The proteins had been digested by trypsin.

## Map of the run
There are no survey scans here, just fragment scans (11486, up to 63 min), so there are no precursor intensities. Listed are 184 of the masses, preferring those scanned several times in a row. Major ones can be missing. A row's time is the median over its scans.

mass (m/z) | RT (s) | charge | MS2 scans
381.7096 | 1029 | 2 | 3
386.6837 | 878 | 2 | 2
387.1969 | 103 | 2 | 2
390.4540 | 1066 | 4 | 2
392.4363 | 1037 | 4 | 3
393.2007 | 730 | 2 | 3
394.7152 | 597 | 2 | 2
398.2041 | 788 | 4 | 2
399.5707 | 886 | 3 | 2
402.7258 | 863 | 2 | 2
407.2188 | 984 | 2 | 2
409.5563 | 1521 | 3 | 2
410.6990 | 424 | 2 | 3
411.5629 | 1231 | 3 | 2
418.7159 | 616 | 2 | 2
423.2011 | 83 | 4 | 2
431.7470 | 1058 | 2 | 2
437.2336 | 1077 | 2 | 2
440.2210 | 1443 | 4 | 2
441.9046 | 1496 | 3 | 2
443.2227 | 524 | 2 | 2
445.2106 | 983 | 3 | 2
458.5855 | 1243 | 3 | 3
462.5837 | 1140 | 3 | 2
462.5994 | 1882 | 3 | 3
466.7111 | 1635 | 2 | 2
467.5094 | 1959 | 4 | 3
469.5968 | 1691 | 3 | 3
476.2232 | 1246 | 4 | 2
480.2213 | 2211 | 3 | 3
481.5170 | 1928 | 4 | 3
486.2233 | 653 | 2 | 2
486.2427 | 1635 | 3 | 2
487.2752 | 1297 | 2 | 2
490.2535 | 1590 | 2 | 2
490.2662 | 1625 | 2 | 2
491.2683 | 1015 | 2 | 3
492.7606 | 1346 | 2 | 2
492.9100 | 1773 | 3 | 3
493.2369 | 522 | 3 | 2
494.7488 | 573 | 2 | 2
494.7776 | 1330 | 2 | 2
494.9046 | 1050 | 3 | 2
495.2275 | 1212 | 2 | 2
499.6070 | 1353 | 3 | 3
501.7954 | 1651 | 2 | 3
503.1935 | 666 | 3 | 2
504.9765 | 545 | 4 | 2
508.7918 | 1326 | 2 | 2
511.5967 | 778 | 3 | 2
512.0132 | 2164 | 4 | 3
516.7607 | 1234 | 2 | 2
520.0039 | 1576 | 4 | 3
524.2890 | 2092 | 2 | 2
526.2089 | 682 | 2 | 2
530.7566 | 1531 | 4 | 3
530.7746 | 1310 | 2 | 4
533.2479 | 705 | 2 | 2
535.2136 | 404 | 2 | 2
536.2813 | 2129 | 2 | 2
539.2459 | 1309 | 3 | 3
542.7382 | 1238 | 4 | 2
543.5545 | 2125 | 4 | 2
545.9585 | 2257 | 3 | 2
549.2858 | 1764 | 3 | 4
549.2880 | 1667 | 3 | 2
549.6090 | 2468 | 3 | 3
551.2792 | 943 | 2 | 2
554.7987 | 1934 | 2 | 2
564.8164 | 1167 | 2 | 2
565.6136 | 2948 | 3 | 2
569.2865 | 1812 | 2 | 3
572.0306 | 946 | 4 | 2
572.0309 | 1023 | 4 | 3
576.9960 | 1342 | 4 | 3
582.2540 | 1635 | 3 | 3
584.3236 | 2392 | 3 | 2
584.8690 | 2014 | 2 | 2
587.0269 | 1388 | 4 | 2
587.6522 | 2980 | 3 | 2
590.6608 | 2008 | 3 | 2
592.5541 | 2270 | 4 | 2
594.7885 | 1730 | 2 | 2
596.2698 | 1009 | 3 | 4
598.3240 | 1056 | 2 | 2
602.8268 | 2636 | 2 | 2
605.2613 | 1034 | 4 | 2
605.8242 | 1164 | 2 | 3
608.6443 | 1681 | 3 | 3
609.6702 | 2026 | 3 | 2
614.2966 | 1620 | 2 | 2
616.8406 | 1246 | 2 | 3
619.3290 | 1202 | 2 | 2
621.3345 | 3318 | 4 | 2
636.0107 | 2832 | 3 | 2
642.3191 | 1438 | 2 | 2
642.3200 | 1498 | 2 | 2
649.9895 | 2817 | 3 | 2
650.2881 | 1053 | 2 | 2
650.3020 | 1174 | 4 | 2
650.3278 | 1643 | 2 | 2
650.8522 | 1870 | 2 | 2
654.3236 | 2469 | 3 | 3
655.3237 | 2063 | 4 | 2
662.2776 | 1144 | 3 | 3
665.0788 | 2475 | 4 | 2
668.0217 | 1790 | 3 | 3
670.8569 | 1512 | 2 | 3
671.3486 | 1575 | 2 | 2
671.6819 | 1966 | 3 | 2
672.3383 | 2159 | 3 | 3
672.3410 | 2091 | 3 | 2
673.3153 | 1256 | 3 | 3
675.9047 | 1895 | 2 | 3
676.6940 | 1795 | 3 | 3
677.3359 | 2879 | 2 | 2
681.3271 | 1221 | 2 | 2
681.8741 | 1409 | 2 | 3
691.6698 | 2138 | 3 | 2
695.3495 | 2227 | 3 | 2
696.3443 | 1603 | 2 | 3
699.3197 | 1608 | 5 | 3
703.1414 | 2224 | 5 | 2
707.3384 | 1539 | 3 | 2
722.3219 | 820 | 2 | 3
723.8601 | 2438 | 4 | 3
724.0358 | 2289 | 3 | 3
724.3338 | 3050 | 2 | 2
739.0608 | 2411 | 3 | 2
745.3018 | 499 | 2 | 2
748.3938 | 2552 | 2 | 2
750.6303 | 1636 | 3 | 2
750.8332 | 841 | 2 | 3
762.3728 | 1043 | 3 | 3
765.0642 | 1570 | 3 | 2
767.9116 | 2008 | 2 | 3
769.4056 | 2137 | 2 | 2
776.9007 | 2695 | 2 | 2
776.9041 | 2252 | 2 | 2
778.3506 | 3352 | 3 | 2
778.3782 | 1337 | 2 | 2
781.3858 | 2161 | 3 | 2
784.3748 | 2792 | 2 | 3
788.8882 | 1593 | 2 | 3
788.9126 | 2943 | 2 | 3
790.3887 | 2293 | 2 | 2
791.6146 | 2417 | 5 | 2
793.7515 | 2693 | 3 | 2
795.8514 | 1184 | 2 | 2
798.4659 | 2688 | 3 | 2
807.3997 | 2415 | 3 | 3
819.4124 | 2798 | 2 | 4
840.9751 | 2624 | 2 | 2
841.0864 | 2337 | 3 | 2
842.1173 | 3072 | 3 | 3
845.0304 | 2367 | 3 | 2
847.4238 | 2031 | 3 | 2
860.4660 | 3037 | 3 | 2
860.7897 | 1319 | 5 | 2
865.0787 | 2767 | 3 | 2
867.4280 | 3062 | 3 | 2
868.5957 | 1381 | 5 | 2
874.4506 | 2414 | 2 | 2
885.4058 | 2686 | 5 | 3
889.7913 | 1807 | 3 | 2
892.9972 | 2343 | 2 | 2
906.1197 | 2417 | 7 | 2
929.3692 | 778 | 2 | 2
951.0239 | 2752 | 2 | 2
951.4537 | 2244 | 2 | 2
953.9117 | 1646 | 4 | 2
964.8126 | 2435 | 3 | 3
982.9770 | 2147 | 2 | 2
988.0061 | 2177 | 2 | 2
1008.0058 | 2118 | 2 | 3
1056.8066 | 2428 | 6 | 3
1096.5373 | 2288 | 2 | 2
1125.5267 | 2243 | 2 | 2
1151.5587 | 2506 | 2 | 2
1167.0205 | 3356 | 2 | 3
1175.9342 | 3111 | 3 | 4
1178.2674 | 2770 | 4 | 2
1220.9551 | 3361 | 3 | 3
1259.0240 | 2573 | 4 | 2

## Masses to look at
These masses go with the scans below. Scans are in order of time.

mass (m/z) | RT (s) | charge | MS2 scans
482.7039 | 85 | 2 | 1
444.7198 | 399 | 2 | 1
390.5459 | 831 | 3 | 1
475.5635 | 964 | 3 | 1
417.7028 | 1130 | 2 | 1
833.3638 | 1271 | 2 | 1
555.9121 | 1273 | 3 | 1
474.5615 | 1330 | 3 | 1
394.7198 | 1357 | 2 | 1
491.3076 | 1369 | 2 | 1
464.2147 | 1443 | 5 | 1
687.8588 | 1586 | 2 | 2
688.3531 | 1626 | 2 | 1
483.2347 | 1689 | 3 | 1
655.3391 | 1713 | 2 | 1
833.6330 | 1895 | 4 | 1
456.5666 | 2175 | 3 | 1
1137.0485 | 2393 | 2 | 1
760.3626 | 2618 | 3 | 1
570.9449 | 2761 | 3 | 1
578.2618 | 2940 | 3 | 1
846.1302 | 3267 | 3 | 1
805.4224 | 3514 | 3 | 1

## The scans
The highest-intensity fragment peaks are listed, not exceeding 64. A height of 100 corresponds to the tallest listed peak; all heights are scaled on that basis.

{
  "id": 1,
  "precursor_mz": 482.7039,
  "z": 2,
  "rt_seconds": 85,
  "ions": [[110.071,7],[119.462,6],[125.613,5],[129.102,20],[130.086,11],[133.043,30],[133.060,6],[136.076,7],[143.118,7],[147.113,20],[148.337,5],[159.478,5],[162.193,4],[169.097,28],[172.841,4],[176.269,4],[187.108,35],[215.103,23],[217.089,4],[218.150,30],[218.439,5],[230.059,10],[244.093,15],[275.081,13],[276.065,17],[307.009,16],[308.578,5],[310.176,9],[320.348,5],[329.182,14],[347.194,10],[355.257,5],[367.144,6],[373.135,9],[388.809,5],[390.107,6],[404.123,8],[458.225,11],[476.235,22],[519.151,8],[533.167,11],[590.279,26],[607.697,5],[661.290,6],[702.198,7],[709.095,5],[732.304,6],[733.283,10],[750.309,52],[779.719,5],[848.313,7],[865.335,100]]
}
Leading candidate: VDC(+57.02)NEEAK
Chance of being right: 99%
Runners-up: -
Matched peaks:
m/z 129.102: y1-18
m/z 130.086: y1-17
m/z 133.043: Imm-C(cam)
m/z 147.113: y1
m/z 187.108: a2
m/z 215.103: b2
m/z 218.150: y2
m/z 244.093: int. NE
m/z 275.081: int. C(+57.02)N
m/z 276.065: int. DC(+57.02)
m/z 329.182: y3-18
m/z 347.194: y3
m/z 367.144: y6-17^2+
m/z 373.135: int. NEE
m/z 390.107: int. DC(+57.02)N
m/z 404.123: int. C(+57.02)NE
m/z 458.225: y4-18
m/z 476.235: y4
m/z 519.151: int. DC(+57.02)NE
m/z 533.167: int. C(+57.02)NEE
m/z 590.279: y5
m/z 732.304: y6-18
m/z 733.283: y6-17
m/z 750.309: y6
m/z 848.313: y7-17
m/z 865.335: y7

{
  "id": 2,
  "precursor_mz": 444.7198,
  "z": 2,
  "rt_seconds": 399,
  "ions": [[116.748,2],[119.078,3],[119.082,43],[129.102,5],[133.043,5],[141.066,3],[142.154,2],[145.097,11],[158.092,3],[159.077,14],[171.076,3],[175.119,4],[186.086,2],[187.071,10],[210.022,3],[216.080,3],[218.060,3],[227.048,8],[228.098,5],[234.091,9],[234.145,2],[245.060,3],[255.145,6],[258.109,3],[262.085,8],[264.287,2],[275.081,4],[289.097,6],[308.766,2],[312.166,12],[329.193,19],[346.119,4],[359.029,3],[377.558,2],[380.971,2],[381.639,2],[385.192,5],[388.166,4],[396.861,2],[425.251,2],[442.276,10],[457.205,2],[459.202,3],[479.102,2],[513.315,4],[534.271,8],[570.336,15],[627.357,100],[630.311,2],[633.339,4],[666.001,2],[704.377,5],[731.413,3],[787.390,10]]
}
Leading candidate: TC(+57.02)GGAIGPR
Chance of being right: 99%
Runners-up: -
Matched peaks:
m/z 133.043: Imm-C(cam)
m/z 158.092: y1-17
m/z 175.119: y1
m/z 186.086: int. GGA
m/z 218.060: int. C(+57.02)G
m/z 234.091: a2
m/z 255.145: y2-17
m/z 262.085: b2
m/z 275.081: int. C(+57.02)GG
m/z 312.166: y3-17
m/z 329.193: y3
m/z 346.119: int. C(+57.02)GGA
m/z 425.251: y4-17
m/z 442.276: y4
m/z 513.315: y5
m/z 570.336: y6
m/z 627.357: y7
m/z 787.390: y8

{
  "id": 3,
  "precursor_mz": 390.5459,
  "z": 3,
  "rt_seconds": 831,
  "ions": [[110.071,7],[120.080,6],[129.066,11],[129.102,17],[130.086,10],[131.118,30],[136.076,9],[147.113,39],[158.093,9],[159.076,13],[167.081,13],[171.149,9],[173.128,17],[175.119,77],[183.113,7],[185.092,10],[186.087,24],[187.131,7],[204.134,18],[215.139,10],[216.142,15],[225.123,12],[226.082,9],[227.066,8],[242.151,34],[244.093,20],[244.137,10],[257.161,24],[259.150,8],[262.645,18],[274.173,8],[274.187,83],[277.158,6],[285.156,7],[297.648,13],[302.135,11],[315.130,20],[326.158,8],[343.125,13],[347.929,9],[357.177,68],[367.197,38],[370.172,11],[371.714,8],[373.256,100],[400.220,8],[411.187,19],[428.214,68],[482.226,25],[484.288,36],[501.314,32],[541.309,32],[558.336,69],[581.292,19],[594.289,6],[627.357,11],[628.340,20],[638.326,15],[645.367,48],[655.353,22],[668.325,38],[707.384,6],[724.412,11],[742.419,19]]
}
Leading candidate: LQDAPSGQVVR
Chance of being right: 99%
Runners-up: -
Matched peaks:
m/z 158.093: y1-17
m/z 167.081: int. PS-18
m/z 175.119: y1
m/z 185.092: int. PS
m/z 186.087: int. GQ
m/z 187.131: y3^2+
m/z 225.123: b2-17
m/z 242.151: b2
m/z 244.093: int. QD
m/z 257.161: y2-17
m/z 274.187: y2
m/z 285.156: int. GQV
m/z 315.130: int. QDA
m/z 357.177: b3
m/z 370.172: int. PSGQ
m/z 371.714: y7^2+
m/z 373.256: y3
m/z 400.220: a4
m/z 411.187: b4-17
m/z 428.214: b4
m/z 484.288: y4-17
m/z 501.314: y4
m/z 541.309: y5-17
m/z 558.336: y5
m/z 594.289: b6-18
m/z 627.357: y6-18
m/z 628.340: y6-17
m/z 645.367: y6
m/z 724.412: y7-18
m/z 742.419: y7

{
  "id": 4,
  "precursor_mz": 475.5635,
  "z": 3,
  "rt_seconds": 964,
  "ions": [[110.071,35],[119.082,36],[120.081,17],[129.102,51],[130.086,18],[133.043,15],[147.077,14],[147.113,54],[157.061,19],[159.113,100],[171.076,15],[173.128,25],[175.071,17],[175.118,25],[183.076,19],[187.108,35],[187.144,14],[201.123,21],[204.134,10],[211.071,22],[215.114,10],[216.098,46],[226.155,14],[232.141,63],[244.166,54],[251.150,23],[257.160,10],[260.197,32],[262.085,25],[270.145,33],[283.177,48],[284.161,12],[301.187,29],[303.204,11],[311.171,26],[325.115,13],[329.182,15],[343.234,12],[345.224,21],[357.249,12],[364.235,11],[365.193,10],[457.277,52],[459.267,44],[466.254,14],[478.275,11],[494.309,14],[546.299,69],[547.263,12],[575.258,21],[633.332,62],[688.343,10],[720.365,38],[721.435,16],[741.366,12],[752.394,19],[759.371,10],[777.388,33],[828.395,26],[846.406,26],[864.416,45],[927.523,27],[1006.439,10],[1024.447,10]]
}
Leading candidate: VSITC(+57.02)SGSSSNIGR
Chance of being right: 99%
Runners-up: -
Matched peaks:
m/z 133.043: Imm-C(cam)
m/z 159.113: a2
m/z 175.118: y1
m/z 187.108: b2
m/z 215.114: y2-17
m/z 232.141: y2
m/z 345.224: y3
m/z 459.267: y4
m/z 546.299: y5
m/z 633.332: y6
m/z 720.365: y7
m/z 759.371: y8-18
m/z 777.388: y8
m/z 846.406: y9-18
m/z 864.416: y9
m/z 1006.439: y10-18
m/z 1024.447: y10

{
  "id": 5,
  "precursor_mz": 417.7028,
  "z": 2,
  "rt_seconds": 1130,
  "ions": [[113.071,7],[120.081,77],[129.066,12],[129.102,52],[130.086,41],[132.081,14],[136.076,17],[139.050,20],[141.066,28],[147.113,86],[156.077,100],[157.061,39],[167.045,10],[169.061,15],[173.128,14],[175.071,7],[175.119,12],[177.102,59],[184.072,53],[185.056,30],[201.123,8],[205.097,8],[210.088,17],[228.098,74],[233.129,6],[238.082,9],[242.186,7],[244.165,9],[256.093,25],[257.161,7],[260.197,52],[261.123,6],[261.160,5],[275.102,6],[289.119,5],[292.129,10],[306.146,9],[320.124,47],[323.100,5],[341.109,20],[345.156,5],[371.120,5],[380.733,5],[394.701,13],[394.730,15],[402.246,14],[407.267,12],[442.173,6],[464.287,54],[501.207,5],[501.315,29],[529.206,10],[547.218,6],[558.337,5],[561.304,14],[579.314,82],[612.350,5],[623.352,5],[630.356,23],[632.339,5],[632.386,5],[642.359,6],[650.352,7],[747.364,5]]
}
Leading candidate: DS(-18.01)ADGFLK
Chance of being right: 60%
Runners-up: D(-18.01)SADGFLK, probability 30%
The peaks do not settle the modification site.
Matched peaks under the best match:
m/z 113.071: int. S(-18.01)A-28
m/z 120.081: Imm-F
m/z 129.102: y1-18
m/z 130.086: y1-17
m/z 141.066: int. S(-18.01)A
m/z 147.113: y1
m/z 157.061: a2
m/z 167.045: b2-18
m/z 177.102: int. GF-28
m/z 185.056: b2
m/z 205.097: int. GF
m/z 228.098: a3
m/z 238.082: b3-18
m/z 242.186: y2-18
m/z 256.093: b3
m/z 260.197: y2
m/z 261.160: int. FL
m/z 320.124: int. DGF
m/z 371.120: b4
m/z 407.267: y3
m/z 464.287: y4
m/z 561.304: y5-18
m/z 579.314: y5
m/z 632.339: y6-18
m/z 650.352: y6

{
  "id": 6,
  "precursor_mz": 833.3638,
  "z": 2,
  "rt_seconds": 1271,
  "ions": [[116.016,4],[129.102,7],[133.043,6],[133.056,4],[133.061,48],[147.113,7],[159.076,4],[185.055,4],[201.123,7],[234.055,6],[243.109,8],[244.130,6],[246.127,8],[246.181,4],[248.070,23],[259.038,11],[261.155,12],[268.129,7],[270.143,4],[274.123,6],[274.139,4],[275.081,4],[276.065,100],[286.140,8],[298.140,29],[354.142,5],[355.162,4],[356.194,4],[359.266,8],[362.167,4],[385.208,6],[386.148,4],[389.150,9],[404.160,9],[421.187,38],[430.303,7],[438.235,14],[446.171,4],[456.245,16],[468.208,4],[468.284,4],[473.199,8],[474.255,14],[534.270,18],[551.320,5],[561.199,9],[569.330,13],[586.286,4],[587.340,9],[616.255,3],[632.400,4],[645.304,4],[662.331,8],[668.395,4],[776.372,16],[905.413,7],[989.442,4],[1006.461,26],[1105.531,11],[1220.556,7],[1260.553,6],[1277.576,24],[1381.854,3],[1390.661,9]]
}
Leading candidate: DC(+57.02)IGDVTENQIC(+57.02)NK
Chance of being right: 99%
Runners-up: -
Matched peaks:
m/z 129.102: y1-18
m/z 133.043: Imm-C(cam)
m/z 147.113: y1
m/z 201.123: int. VT
m/z 243.109: int. NQ
m/z 244.130: y2-17
m/z 246.127: int. C(+57.02)I-28
m/z 248.070: a2
m/z 261.155: y2
m/z 274.123: int. C(+57.02)I
m/z 275.081: int. C(+57.02)N
m/z 276.065: b2
m/z 286.140: int. IGD
m/z 356.194: int. NQI
m/z 385.208: int. IGDV
m/z 389.150: b3
m/z 404.160: y3-17
m/z 421.187: y3
m/z 446.171: b4
m/z 473.199: int. TENQ
m/z 534.270: y4
m/z 561.199: b5
m/z 645.304: y5-17
m/z 662.331: y5
m/z 776.372: y6
m/z 905.413: y7
m/z 989.442: y8-17
m/z 1006.461: y8
m/z 1105.531: y9
m/z 1220.556: y10
m/z 1260.553: y11-17
m/z 1277.576: y11
m/z 1390.661: y12

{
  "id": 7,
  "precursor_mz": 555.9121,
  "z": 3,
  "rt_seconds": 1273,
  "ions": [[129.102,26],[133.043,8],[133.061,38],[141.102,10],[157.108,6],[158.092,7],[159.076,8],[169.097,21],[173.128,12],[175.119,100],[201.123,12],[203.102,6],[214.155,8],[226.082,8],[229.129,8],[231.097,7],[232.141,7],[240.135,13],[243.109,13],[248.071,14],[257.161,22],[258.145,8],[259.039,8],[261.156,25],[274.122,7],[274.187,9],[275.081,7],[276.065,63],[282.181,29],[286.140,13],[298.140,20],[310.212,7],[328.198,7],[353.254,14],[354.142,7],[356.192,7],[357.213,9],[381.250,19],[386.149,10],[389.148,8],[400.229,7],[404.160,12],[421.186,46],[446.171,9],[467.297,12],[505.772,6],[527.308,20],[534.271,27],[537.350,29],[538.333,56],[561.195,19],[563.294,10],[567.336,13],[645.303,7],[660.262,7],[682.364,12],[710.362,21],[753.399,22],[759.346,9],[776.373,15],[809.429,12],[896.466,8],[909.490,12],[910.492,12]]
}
The same neutral mass as scan 6, in a different charge state and at about the same time. Shared peaks include that scan's b2, b3, b4, b5, y2, y3, y4 and y6.
Leading candidate: DC(+57.02)IGDVTENQIC(+57.02)NK
Chance of being right: 99%
Runners-up: -
Matched peaks:
m/z 129.102: y1-18
m/z 133.043: Imm-C(cam)
m/z 248.071: a2
m/z 261.156: y2
m/z 276.065: b2
m/z 286.140: int. IGD
m/z 356.192: int. NQI
m/z 389.148: b3
m/z 404.160: y3-17
m/z 421.186: y3
m/z 446.171: b4
m/z 534.271: y4
m/z 561.195: b5
m/z 645.303: y5-17
m/z 660.262: b6
m/z 759.346: y6-17
m/z 776.373: y6

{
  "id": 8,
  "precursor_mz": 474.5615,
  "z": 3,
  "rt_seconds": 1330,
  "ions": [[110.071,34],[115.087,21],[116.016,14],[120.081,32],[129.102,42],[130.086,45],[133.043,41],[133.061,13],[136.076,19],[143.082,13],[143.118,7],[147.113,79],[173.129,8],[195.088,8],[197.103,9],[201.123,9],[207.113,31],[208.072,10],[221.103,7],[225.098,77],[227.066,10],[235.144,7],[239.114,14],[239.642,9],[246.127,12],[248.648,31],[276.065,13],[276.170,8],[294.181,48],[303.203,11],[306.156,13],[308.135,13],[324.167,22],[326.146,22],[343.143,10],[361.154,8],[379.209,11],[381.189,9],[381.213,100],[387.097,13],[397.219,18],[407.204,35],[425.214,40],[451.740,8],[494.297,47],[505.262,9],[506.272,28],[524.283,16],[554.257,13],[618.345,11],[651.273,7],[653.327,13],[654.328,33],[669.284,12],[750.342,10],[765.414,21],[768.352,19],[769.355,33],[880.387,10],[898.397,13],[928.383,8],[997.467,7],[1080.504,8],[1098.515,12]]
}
Leading candidate: VSHTVEDC(+57.02)LSFK
Chance of being right: 99%
Runners-up: -
Matched peaks:
m/z 110.071: Imm-H
m/z 120.081: Imm-F
m/z 129.102: y1-18
m/z 130.086: y1-17
m/z 133.043: Imm-C(cam)
m/z 147.113: y1
m/z 173.129: int. TV-28
m/z 197.103: int. SH-28
m/z 201.123: int. TV
m/z 221.103: int. HT-18
m/z 225.098: int. SH
m/z 239.114: int. HT
m/z 276.065: int. DC(+57.02)
m/z 276.170: y2-18
m/z 294.181: y2
m/z 306.156: b3-18
m/z 308.135: int. SHT-18
m/z 324.167: b3
m/z 326.146: int. SHT
m/z 343.143: int. C(+57.02)LS-18
m/z 361.154: int. C(+57.02)LS
m/z 381.213: y3
m/z 397.219: a4
m/z 407.204: b4-18
m/z 425.214: b4
m/z 494.297: y4
m/z 506.272: b5-18
m/z 524.283: b5
m/z 653.327: b6
m/z 654.328: y5
m/z 750.342: b7-18
m/z 768.352: b7
m/z 769.355: y6
m/z 880.387: y7-18
m/z 898.397: y7
m/z 928.383: b8
m/z 997.467: y8
m/z 1080.504: y9-18
m/z 1098.515: y9

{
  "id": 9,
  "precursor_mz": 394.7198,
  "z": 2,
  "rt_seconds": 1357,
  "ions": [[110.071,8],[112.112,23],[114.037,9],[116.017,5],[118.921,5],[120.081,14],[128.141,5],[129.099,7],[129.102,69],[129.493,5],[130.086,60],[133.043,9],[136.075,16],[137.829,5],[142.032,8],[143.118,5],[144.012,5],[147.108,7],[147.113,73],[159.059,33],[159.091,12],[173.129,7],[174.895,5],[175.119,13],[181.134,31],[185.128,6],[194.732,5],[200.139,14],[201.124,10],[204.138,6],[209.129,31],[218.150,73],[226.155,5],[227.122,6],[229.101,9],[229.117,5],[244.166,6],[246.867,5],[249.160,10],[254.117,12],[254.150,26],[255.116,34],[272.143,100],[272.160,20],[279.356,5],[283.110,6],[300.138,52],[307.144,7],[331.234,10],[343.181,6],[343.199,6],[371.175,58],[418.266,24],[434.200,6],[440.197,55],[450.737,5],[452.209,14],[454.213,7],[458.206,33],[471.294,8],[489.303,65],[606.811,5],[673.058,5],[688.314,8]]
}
Leading candidate: (+26.02)-C(+57.02)LASIAK
Chance of being right: 90%
Runners-up: -
Matched peaks:
m/z 129.102: y1-18
m/z 130.086: y1-17
m/z 133.043: Imm-C(cam)
m/z 147.113: y1
m/z 159.059: a1
m/z 185.128: int. LA
m/z 200.139: y2-18
m/z 201.124: y2-17
m/z 218.150: y2
m/z 254.150: int. LAS-18
m/z 272.143: a2
m/z 272.160: int. LAS
m/z 300.138: b2
m/z 331.234: y3
m/z 343.181: a3
m/z 343.199: int. ASIA
m/z 371.175: b3
m/z 418.266: y4
m/z 440.197: b4-18
m/z 458.206: b4
m/z 471.294: y5-18
m/z 489.303: y5

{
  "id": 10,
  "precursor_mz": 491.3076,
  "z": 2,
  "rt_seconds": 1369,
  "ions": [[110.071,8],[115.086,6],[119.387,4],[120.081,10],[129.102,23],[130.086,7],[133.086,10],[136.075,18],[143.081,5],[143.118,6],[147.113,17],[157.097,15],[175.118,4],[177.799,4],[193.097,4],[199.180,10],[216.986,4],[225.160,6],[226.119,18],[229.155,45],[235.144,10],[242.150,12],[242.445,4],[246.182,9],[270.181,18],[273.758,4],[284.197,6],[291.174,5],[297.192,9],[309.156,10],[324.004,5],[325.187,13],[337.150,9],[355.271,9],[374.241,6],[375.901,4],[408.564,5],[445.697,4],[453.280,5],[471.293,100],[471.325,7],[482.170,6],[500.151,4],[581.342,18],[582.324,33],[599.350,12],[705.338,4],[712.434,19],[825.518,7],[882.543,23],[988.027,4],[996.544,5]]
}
Leading candidate: VGLIQPGAVK
Chance of being right: 99%
Runners-up: -
Matched peaks:
m/z 129.102: a2
m/z 130.086: y1-17
m/z 147.113: y1
m/z 157.097: b2
m/z 226.119: int. QP
m/z 229.155: y2-17
m/z 242.150: int. IQ
m/z 246.182: y2
m/z 270.181: b3
m/z 284.197: int. GLI
m/z 325.187: int. PGAV
m/z 374.241: y4
m/z 471.293: y5
m/z 582.324: y6-17
m/z 599.350: y6
m/z 712.434: y7
m/z 825.518: y8
m/z 882.543: y9

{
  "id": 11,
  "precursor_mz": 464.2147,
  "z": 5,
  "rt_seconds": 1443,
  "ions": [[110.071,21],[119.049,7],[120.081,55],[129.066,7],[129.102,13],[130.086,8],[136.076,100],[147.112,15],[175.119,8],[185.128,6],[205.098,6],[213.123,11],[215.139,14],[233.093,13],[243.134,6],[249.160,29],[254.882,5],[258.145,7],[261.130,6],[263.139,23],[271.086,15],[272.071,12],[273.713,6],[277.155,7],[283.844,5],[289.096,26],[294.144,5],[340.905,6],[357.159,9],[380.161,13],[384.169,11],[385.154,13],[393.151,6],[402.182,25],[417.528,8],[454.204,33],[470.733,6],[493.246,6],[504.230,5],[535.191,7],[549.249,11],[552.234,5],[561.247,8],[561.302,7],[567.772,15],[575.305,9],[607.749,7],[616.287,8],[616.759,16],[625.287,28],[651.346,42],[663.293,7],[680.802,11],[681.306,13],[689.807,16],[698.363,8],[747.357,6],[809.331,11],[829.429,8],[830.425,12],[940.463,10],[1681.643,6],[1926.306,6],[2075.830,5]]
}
Leading candidate: QC(+57.02)IFNYLEN(+0.98)GHNQHREEK
Chance of being right: 99%
Runners-up: -
Matched peaks:
m/z 110.071: Imm-H
m/z 120.081: Imm-F
m/z 129.102: y1-18
m/z 130.086: y1-17
m/z 136.076: Imm-Y
m/z 147.112: y1
m/z 215.139: int. LE-28
m/z 243.134: int. LE
m/z 249.160: int. YL-28
m/z 258.145: y2-18
m/z 271.086: b2-18
m/z 272.071: b2-17
m/z 277.155: int. YL
m/z 289.096: b2
m/z 384.169: b3-18
m/z 385.154: b3-17
m/z 402.182: b3
m/z 470.733: y7^2+
m/z 549.249: b4
m/z 561.302: y4
m/z 567.772: y9^2+
m/z 616.287: y10-18^2+
m/z 625.287: y10^2+
m/z 663.293: b5
m/z 680.802: y11-18^2+
m/z 681.306: b16^3+
m/z 689.807: y11^2+
m/z 698.363: y5
m/z 809.331: b6-17
m/z 940.463: y7

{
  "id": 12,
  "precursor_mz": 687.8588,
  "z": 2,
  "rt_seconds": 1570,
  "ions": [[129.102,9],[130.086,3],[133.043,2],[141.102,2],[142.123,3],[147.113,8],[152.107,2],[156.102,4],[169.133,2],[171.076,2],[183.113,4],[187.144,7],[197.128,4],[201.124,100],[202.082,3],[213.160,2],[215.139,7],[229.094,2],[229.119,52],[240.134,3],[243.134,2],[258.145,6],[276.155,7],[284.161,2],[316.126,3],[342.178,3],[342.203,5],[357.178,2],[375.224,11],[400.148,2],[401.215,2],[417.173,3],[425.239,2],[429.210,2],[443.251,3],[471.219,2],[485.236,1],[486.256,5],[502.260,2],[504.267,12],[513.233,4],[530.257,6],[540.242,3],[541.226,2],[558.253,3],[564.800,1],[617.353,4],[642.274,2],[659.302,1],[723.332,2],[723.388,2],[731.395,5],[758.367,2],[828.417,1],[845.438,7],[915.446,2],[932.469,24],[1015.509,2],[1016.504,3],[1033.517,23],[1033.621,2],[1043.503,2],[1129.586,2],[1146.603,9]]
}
Leading candidate: DILTSNNIEVEK
Chance of being right: 99%
Runners-up: -
Matched peaks:
m/z 129.102: y1-18
m/z 130.086: y1-17
m/z 147.113: y1
m/z 187.144: int. LT-28
m/z 197.128: int. LT-18
m/z 201.124: a2
m/z 202.082: int. SN
m/z 215.139: int. LT
m/z 229.094: int. NN
m/z 229.119: b2
m/z 243.134: int. IE
m/z 258.145: y2-18
m/z 276.155: y2
m/z 316.126: int. SNN
m/z 342.178: int. NNI
m/z 342.203: b3
m/z 357.178: int. NIE
m/z 375.224: y3
m/z 417.173: int. TSNN
m/z 425.239: b4-18
m/z 429.210: int. SNNI
m/z 443.251: b4
m/z 471.219: int. NNIE
m/z 486.256: y4-18
m/z 504.267: y4
m/z 564.800: y10-18^2+
m/z 617.353: y5
m/z 731.395: y6
m/z 758.367: b7
m/z 828.417: y7-17
m/z 845.438: y7
m/z 915.446: y8-17
m/z 932.469: y8
m/z 1015.509: y9-18
m/z 1016.504: y9-18 isotope
m/z 1033.517: y9
m/z 1146.603: y10

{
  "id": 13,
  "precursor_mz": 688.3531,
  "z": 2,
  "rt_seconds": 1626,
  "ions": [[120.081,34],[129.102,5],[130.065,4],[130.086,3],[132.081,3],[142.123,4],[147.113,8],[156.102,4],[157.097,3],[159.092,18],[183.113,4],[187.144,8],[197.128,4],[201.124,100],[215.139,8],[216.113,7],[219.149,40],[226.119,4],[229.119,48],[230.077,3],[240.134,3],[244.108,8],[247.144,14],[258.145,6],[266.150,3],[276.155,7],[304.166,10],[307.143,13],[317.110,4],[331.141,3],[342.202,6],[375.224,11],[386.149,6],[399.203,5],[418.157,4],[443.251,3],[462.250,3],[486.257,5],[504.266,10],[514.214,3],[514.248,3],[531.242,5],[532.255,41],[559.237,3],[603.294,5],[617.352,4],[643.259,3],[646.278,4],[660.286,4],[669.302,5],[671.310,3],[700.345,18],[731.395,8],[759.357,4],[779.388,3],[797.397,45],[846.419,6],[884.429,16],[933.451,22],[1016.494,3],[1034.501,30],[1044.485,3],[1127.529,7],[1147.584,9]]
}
Compared with scan 12, the neutral mass is about 0.99 Da heavier. The peaks in common include scan 12's b3, b4, y1, y2, y3, y4, y5 and y6. Shifted by that mass: that scan's b7 to 759.357, y7 to 846.419, y8 to 933.451, y9 to 1034.501, y10 to 1147.584.
Leading candidate: DILTSN(+0.98)NIEVEK
Chance of being right: 95%
Runners-up: -
Matched peaks:
m/z 129.102: y1-18
m/z 130.086: y1-17
m/z 147.113: y1
m/z 187.144: int. LT-28
m/z 197.128: int. LT-18
m/z 201.124: a2
m/z 215.139: int. LT
m/z 229.119: b2
m/z 230.077: int. N(+0.98)N
m/z 258.145: y2-18
m/z 276.155: y2
m/z 317.110: int. SN(+0.98)N
m/z 342.202: b3
m/z 375.224: y3
m/z 418.157: int. TSN(+0.98)N
m/z 443.251: b4
m/z 486.257: y4-18
m/z 504.266: y4
m/z 617.352: y5
m/z 731.395: y6
m/z 759.357: b7
m/z 846.419: y7
m/z 933.451: y8
m/z 1016.494: y9-18
m/z 1034.501: y9
m/z 1147.584: y10

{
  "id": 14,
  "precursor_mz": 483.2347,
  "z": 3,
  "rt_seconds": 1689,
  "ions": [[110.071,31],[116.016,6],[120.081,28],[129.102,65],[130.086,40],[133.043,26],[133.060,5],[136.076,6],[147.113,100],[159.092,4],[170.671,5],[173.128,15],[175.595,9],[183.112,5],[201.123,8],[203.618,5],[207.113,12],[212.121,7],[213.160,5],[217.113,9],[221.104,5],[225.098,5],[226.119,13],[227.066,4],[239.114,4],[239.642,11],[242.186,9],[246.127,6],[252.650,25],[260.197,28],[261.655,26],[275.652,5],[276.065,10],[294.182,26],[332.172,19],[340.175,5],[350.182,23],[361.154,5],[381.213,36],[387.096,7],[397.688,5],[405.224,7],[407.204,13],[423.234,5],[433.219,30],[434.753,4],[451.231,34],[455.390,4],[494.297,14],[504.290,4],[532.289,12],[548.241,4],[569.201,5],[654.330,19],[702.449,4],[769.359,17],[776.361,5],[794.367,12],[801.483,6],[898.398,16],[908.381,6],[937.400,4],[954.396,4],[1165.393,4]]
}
Relative to scan 8, this peptide measures about 26.02 Da heavier. Shared peaks include that scan's y1, y2, y3, y4, y5, y6 and y7. Shifted by that mass: scan 8's b3 to 350.182, b4 to 451.231, b7 to 794.367, b8 to 954.396.
Leading candidate: (+26.02)-VSHTVEDC(+57.02)LSFK
Chance of being right: 90%
Runners-up: -
Matched peaks:
m/z 110.071: Imm-H
m/z 120.081: Imm-F
m/z 129.102: y1-18
m/z 130.086: y1-17
m/z 133.043: Imm-C(cam)
m/z 147.113: y1
m/z 173.128: int. TV-28
m/z 175.595: b3^2+
m/z 183.112: int. TV-18
m/z 201.123: int. TV
m/z 217.113: b4-18^2+
m/z 221.104: int. HT-18
m/z 225.098: int. SH
m/z 226.119: b4^2+
m/z 239.114: int. HT
m/z 275.652: b5^2+
m/z 276.065: int. DC(+57.02)
m/z 294.182: y2
m/z 332.172: b3-18
m/z 340.175: b6^2+
m/z 350.182: b3
m/z 361.154: int. C(+57.02)LS
m/z 381.213: y3
m/z 397.688: b7^2+
m/z 423.234: a4
m/z 433.219: b4-18
m/z 451.231: b4
m/z 494.297: y4
m/z 532.289: b5-18
m/z 654.330: y5
m/z 769.359: y6
m/z 776.361: b7-18
m/z 794.367: b7
m/z 898.398: y7
m/z 954.396: b8

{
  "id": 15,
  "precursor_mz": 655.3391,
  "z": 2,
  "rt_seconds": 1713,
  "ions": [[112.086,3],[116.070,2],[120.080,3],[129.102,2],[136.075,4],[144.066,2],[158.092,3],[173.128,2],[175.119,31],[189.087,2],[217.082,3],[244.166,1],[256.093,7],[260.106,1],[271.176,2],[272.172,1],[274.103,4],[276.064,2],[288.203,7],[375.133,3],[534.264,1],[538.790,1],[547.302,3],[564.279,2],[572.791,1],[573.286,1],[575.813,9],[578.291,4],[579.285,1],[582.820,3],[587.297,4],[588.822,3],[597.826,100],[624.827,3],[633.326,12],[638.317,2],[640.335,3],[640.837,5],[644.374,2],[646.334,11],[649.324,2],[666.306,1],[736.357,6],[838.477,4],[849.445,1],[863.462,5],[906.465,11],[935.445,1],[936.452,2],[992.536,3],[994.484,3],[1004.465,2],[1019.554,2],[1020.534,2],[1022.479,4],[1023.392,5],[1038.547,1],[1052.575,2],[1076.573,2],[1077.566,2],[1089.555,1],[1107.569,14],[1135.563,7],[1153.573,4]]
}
Leading candidate: no reliable match

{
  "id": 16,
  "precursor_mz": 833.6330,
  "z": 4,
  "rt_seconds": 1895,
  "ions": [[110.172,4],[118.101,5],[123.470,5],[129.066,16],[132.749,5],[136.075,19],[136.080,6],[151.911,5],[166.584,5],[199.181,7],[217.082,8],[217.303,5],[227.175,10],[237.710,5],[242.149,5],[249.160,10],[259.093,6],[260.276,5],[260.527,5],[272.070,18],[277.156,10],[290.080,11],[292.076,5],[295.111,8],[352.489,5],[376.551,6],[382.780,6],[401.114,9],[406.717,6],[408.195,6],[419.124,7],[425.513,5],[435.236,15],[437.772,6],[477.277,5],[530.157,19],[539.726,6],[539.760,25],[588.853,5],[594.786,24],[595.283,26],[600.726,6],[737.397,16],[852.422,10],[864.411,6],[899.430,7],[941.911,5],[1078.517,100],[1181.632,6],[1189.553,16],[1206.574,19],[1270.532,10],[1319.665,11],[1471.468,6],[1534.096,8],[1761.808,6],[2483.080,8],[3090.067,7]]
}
Leading candidate: EC(+57.02)EEIIRN(+0.98)GGETSEMYLIQPEDSSKPYR
Chance of being right: 90%
Runners-up: -
Matched peaks:
m/z 136.075: Imm-Y
m/z 199.181: int. II-28
m/z 217.082: int. SE
m/z 227.175: int. II
m/z 242.149: int. IQ
m/z 249.160: int. YL-28
m/z 259.093: int. EE
m/z 272.070: b2-18
m/z 277.156: int. YL
m/z 290.080: b2
m/z 295.111: int. MY
m/z 401.114: b3-18
m/z 408.195: int. MYL
m/z 419.124: b3
m/z 435.236: y3
m/z 530.157: b4-18
m/z 539.760: y9^2+
m/z 594.786: y10-18^2+
m/z 595.283: y10-17^2+
m/z 737.397: y6
m/z 852.422: y7
m/z 1078.517: y9
m/z 1189.553: y10-17
m/z 1206.574: y10
m/z 1270.532: b11-18
m/z 1319.665: y11

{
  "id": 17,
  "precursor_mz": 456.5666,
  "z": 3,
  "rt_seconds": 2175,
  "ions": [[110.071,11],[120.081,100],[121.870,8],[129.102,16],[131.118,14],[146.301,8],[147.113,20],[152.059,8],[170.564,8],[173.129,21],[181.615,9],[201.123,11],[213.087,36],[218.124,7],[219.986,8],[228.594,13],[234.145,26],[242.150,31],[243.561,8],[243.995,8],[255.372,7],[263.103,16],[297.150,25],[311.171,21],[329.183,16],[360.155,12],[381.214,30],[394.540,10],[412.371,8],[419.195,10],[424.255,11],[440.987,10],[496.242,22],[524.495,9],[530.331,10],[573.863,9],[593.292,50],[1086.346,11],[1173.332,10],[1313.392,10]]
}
Leading candidate: LQSLFDAPDFSK
Chance of being right: 99%
Runners-up: -
Matched peaks:
m/z 120.081: Imm-F
m/z 129.102: y1-18
m/z 147.113: y1
m/z 173.129: int. SL-28
m/z 201.123: int. SL
m/z 213.087: int. PD
m/z 234.145: y2
m/z 242.150: b2
m/z 263.103: int. FD
m/z 297.150: y5^2+
m/z 311.171: b3-18
m/z 329.183: b3
m/z 360.155: int. PDF
m/z 381.214: y3
m/z 424.255: b4-18
m/z 496.242: y4
m/z 593.292: y5

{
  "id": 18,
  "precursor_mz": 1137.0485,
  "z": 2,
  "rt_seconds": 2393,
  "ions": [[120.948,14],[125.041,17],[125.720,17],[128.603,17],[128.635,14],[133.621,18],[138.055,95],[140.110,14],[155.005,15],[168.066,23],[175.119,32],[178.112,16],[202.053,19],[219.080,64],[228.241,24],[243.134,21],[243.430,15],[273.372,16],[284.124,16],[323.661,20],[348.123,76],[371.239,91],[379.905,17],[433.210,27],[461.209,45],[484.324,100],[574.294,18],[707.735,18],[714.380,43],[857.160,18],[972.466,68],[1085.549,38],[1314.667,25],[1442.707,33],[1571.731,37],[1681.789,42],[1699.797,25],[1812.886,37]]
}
Leading candidate: AM(+15.99)ELLQEEDLIEEDDIPVR
Chance of being right: 99%
Runners-up: -
Matched peaks:
m/z 175.119: y1
m/z 219.080: b2
m/z 243.134: int. EL
m/z 284.124: b3-64
m/z 348.123: b3
m/z 371.239: y3
m/z 433.210: a4
m/z 461.209: b4
m/z 484.324: y4
m/z 574.294: b5
m/z 714.380: y6
m/z 972.466: y8
m/z 1085.549: y9
m/z 1442.707: y12
m/z 1571.731: y13
m/z 1681.789: y14-18
m/z 1699.797: y14
m/z 1812.886: y15

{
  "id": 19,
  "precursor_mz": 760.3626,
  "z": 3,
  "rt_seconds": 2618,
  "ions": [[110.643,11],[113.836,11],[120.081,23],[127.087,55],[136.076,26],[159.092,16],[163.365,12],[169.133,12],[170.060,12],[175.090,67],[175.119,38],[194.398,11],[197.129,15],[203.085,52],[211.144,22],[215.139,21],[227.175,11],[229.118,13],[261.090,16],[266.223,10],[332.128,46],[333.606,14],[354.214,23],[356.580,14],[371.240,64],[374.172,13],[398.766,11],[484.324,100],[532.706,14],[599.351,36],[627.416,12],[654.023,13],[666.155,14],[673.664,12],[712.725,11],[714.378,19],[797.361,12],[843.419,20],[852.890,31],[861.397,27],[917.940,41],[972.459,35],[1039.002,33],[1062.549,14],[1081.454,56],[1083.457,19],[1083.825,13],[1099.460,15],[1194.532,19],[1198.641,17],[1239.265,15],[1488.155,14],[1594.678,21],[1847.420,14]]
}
Relative to scan 18, the neutral mass is about 5.98 Da heavier. Recurring here: scan 18's y1, y3, y4, y6 and y8.
Leading candidate: AMELLQEEDLIEEDDIPVR with a sodium ion in place of a proton (+21.982 Da); the site is not settled
Chance of being right: 90%
Runners-up: -
Matched peaks:
m/z 169.133: int. PV-28
m/z 175.090: a2
m/z 175.119: y1
m/z 197.129: int. PV
m/z 203.085: b2
m/z 211.144: int. IP
m/z 227.175: int. LL
m/z 229.118: int. DL
m/z 261.090: int. ME
m/z 332.128: b3
m/z 354.214: y3-17
m/z 371.240: y3
m/z 374.172: int. MEL
m/z 484.324: y4
m/z 599.351: y5
m/z 714.378: y6
m/z 797.361: y13^2+
m/z 843.419: y7
m/z 852.890: y14-17^2+
m/z 861.397: y14^2+
m/z 917.940: y15^2+
m/z 972.459: y8
m/z 1039.002: y17^2+
m/z 1081.454: b9
m/z 1194.532: b10
m/z 1198.641: y10

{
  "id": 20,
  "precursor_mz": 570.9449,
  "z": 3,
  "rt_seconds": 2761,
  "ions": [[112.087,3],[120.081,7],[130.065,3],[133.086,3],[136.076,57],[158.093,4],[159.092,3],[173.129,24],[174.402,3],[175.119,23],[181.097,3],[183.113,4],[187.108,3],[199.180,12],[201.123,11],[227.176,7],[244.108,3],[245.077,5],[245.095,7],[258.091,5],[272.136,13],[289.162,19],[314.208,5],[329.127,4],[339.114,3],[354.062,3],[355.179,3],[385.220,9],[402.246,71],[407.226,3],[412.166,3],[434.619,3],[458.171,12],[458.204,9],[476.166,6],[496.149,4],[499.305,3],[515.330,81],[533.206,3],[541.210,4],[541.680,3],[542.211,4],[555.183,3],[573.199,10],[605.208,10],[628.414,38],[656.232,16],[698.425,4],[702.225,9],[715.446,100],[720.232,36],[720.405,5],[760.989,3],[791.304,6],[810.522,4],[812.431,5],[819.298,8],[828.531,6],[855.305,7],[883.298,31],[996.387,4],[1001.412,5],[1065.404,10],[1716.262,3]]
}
Leading candidate: M(+15.99)PC(+57.02)AEDYLSLILNR
Chance of being right: 99%
Runners-up: -
Matched peaks:
m/z 112.087: Imm-R-17
m/z 136.076: Imm-Y
m/z 158.093: y1-17
m/z 173.129: int. LS-28
m/z 175.119: y1
m/z 181.097: b2-64
m/z 183.113: int. LS-18
m/z 199.180: int. LI-28
m/z 201.123: int. LS
m/z 227.176: int. LI
m/z 245.077: int. ED
m/z 245.095: b2
m/z 258.091: int. PC(+57.02)
m/z 272.136: y2-17
m/z 289.162: y2
m/z 314.208: int. LSL
m/z 329.127: int. PC(+57.02)A
m/z 385.220: y3-17
m/z 402.246: y3
m/z 412.166: b4-64
m/z 458.171: int. PC(+57.02)AE
m/z 476.166: b4
m/z 515.330: y4
m/z 541.210: b5-64
m/z 573.199: int. PC(+57.02)AED
m/z 605.208: b5
m/z 628.414: y5
m/z 656.232: b6-64
m/z 698.425: y6-17
m/z 702.225: b6-18
m/z 715.446: y6
m/z 720.232: b6
m/z 810.522: y7-18
m/z 819.298: b7-64
m/z 828.531: y7
m/z 855.305: a7
m/z 883.298: b7
m/z 996.387: b8
m/z 1065.404: b9-18

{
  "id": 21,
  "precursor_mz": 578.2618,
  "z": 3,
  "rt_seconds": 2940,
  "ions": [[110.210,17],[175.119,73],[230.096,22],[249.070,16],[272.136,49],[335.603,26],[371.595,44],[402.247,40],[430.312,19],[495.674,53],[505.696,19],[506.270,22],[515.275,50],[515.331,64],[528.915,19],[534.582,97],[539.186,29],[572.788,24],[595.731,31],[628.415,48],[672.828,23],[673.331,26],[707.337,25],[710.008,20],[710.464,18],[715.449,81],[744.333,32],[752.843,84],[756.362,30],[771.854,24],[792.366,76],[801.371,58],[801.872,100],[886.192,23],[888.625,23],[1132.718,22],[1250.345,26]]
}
Against scan 20, this peptide measures about 21.95 Da heavier. Recurring here: scan 20's y1, y3, y4, y5 and y6.
Leading candidate: MPC(+57.02)AEDYLSLILNR with a calcium ion in place of two protons (+37.947 Da) (unlocalised)
Chance of being right: 90%
Runners-up: -
Matched peaks:
m/z 175.119: y1
m/z 272.136: y2-17
m/z 402.247: y3
m/z 515.331: y4
m/z 534.582: y13^3+
m/z 572.788: y9^2+
m/z 628.415: y5
m/z 672.828: y11^2+
m/z 673.331: y11^2+ isotope
m/z 715.449: y6
m/z 744.333: y12-17^2+
m/z 752.843: y12^2+
m/z 792.366: y13-18^2+
m/z 801.371: y13^2+
m/z 801.872: y13^2+ isotope

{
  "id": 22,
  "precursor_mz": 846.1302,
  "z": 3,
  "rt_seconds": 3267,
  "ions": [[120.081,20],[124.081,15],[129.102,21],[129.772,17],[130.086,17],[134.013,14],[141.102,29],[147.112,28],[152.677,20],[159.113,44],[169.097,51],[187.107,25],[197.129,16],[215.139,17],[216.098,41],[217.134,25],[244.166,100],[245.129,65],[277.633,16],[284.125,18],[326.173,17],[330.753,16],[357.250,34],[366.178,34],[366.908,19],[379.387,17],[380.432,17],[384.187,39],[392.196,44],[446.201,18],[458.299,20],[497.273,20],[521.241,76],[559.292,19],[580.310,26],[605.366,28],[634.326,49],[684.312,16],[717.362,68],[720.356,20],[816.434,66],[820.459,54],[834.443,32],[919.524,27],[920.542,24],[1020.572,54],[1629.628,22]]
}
Leading candidate: SVPFFEITVPASQLTVSQFTLPK
Chance of being right: 90%
Runners-up: -
Matched peaks:
m/z 120.081: Imm-F
m/z 129.102: y1-18
m/z 130.086: y1-17
m/z 147.112: y1
m/z 159.113: a2
m/z 169.097: b2-18
m/z 187.107: b2
m/z 244.166: y2
m/z 357.250: y3
m/z 384.187: int. PASQ
m/z 392.196: int. PFF
m/z 458.299: y4
m/z 497.273: int. PASQL
m/z 521.241: int. PFFE
m/z 605.366: y5
m/z 634.326: int. PFFEI
m/z 820.459: y7
m/z 919.524: y8
m/z 1020.572: y9

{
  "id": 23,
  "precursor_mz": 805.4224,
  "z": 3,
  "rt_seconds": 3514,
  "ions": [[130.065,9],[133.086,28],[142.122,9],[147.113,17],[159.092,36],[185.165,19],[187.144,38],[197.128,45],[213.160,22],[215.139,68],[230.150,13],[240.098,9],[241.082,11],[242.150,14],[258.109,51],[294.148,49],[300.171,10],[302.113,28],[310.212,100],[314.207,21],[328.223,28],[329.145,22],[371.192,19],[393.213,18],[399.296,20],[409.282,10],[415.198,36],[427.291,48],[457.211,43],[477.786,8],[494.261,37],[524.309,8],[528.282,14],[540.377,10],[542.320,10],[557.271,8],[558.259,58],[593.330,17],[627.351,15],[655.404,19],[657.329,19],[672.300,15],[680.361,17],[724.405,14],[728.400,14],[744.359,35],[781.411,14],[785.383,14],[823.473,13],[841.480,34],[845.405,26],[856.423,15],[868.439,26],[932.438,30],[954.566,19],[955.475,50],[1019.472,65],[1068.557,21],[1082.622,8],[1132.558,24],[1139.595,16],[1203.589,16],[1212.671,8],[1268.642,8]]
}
Leading candidate: ITLVLDWLQEALSSTSVTYM(+15.99)K
Chance of being right: 99%
Runners-up: -
Matched peaks:
m/z 147.113: y1
m/z 159.092: Imm-W
m/z 185.165: int. LV-28
m/z 187.144: a2
m/z 197.128: b2-18
m/z 213.160: int. LV
m/z 215.139: b2
m/z 230.150: y2-64
m/z 240.098: int. QE-18
m/z 242.150: int. LQ
m/z 258.109: int. QE
m/z 294.148: y2
m/z 300.171: int. WL
m/z 302.113: int. DW
m/z 310.212: b3-18
m/z 314.207: int. TLV
m/z 328.223: b3
m/z 329.145: int. QEA
m/z 371.192: int. LQE
m/z 393.213: y3-64
m/z 399.296: a4
m/z 409.282: b4-18
m/z 415.198: int. LDW
m/z 427.291: b4
m/z 457.211: y3
m/z 494.261: y4-64
m/z 528.282: int. LDWL
m/z 540.377: b5
m/z 557.271: int. WLQE
m/z 558.259: y4
m/z 593.330: y5-64
m/z 655.404: b6
m/z 657.329: y5
m/z 680.361: y6-64
m/z 744.359: y6
m/z 781.411: y7-64
m/z 823.473: b7-18
m/z 841.480: b7
m/z 845.405: y7
m/z 868.439: y8-64
m/z 932.438: y8
m/z 954.566: b8
m/z 955.475: y9-64
m/z 1019.472: y9
m/z 1068.557: y10-64
m/z 1082.622: b9
m/z 1132.558: y10
m/z 1139.595: y11-64
m/z 1203.589: y11
m/z 1268.642: y12-64

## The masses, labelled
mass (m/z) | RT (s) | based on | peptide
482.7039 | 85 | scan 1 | VDC(+57.02)NEEAK
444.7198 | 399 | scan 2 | TC(+57.02)GGAIGPR
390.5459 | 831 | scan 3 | LQDAPSGQVVR
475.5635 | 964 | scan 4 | VSITC(+57.02)SGSSSNIGR
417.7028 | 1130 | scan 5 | DS(-18.01)ADGFLK (site uncertain)
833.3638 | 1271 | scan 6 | DC(+57.02)IGDVTENQIC(+57.02)NK
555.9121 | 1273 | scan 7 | DC(+57.02)IGDVTENQIC(+57.02)NK
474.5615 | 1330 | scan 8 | VSHTVEDC(+57.02)LSFK
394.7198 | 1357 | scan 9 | (+26.02)-C(+57.02)LASIAK
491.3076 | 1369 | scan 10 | VGLIQPGAVK
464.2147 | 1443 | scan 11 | QC(+57.02)IFNYLEN(+0.98)GHNQHREEK
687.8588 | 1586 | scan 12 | DILTSNNIEVEK
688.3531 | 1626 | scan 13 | DILTSN(+0.98)NIEVEK
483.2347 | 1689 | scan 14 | (+26.02)-VSHTVEDC(+57.02)LSFK
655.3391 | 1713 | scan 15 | unknown
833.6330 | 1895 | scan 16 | EC(+57.02)EEIIRN(+0.98)GGETSEMYLIQPEDSSKPYR
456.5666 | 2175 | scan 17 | LQSLFDAPDFSK
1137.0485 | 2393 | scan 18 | AM(+15.99)ELLQEEDLIEEDDIPVR
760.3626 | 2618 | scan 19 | AMELLQEEDLIEEDDIPVR with a sodium ion in place of a proton (+21.982 Da) (unlocalised)
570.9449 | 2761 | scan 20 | M(+15.99)PC(+57.02)AEDYLSLILNR
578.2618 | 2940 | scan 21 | MPC(+57.02)AEDYLSLILNR with a calcium ion in place of two protons (+37.947 Da); the site is not settled
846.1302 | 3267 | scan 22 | SVPFFEITVPASQLTVSQFTLPK
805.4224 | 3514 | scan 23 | ITLVLDWLQEALSSTSVTYM(+15.99)K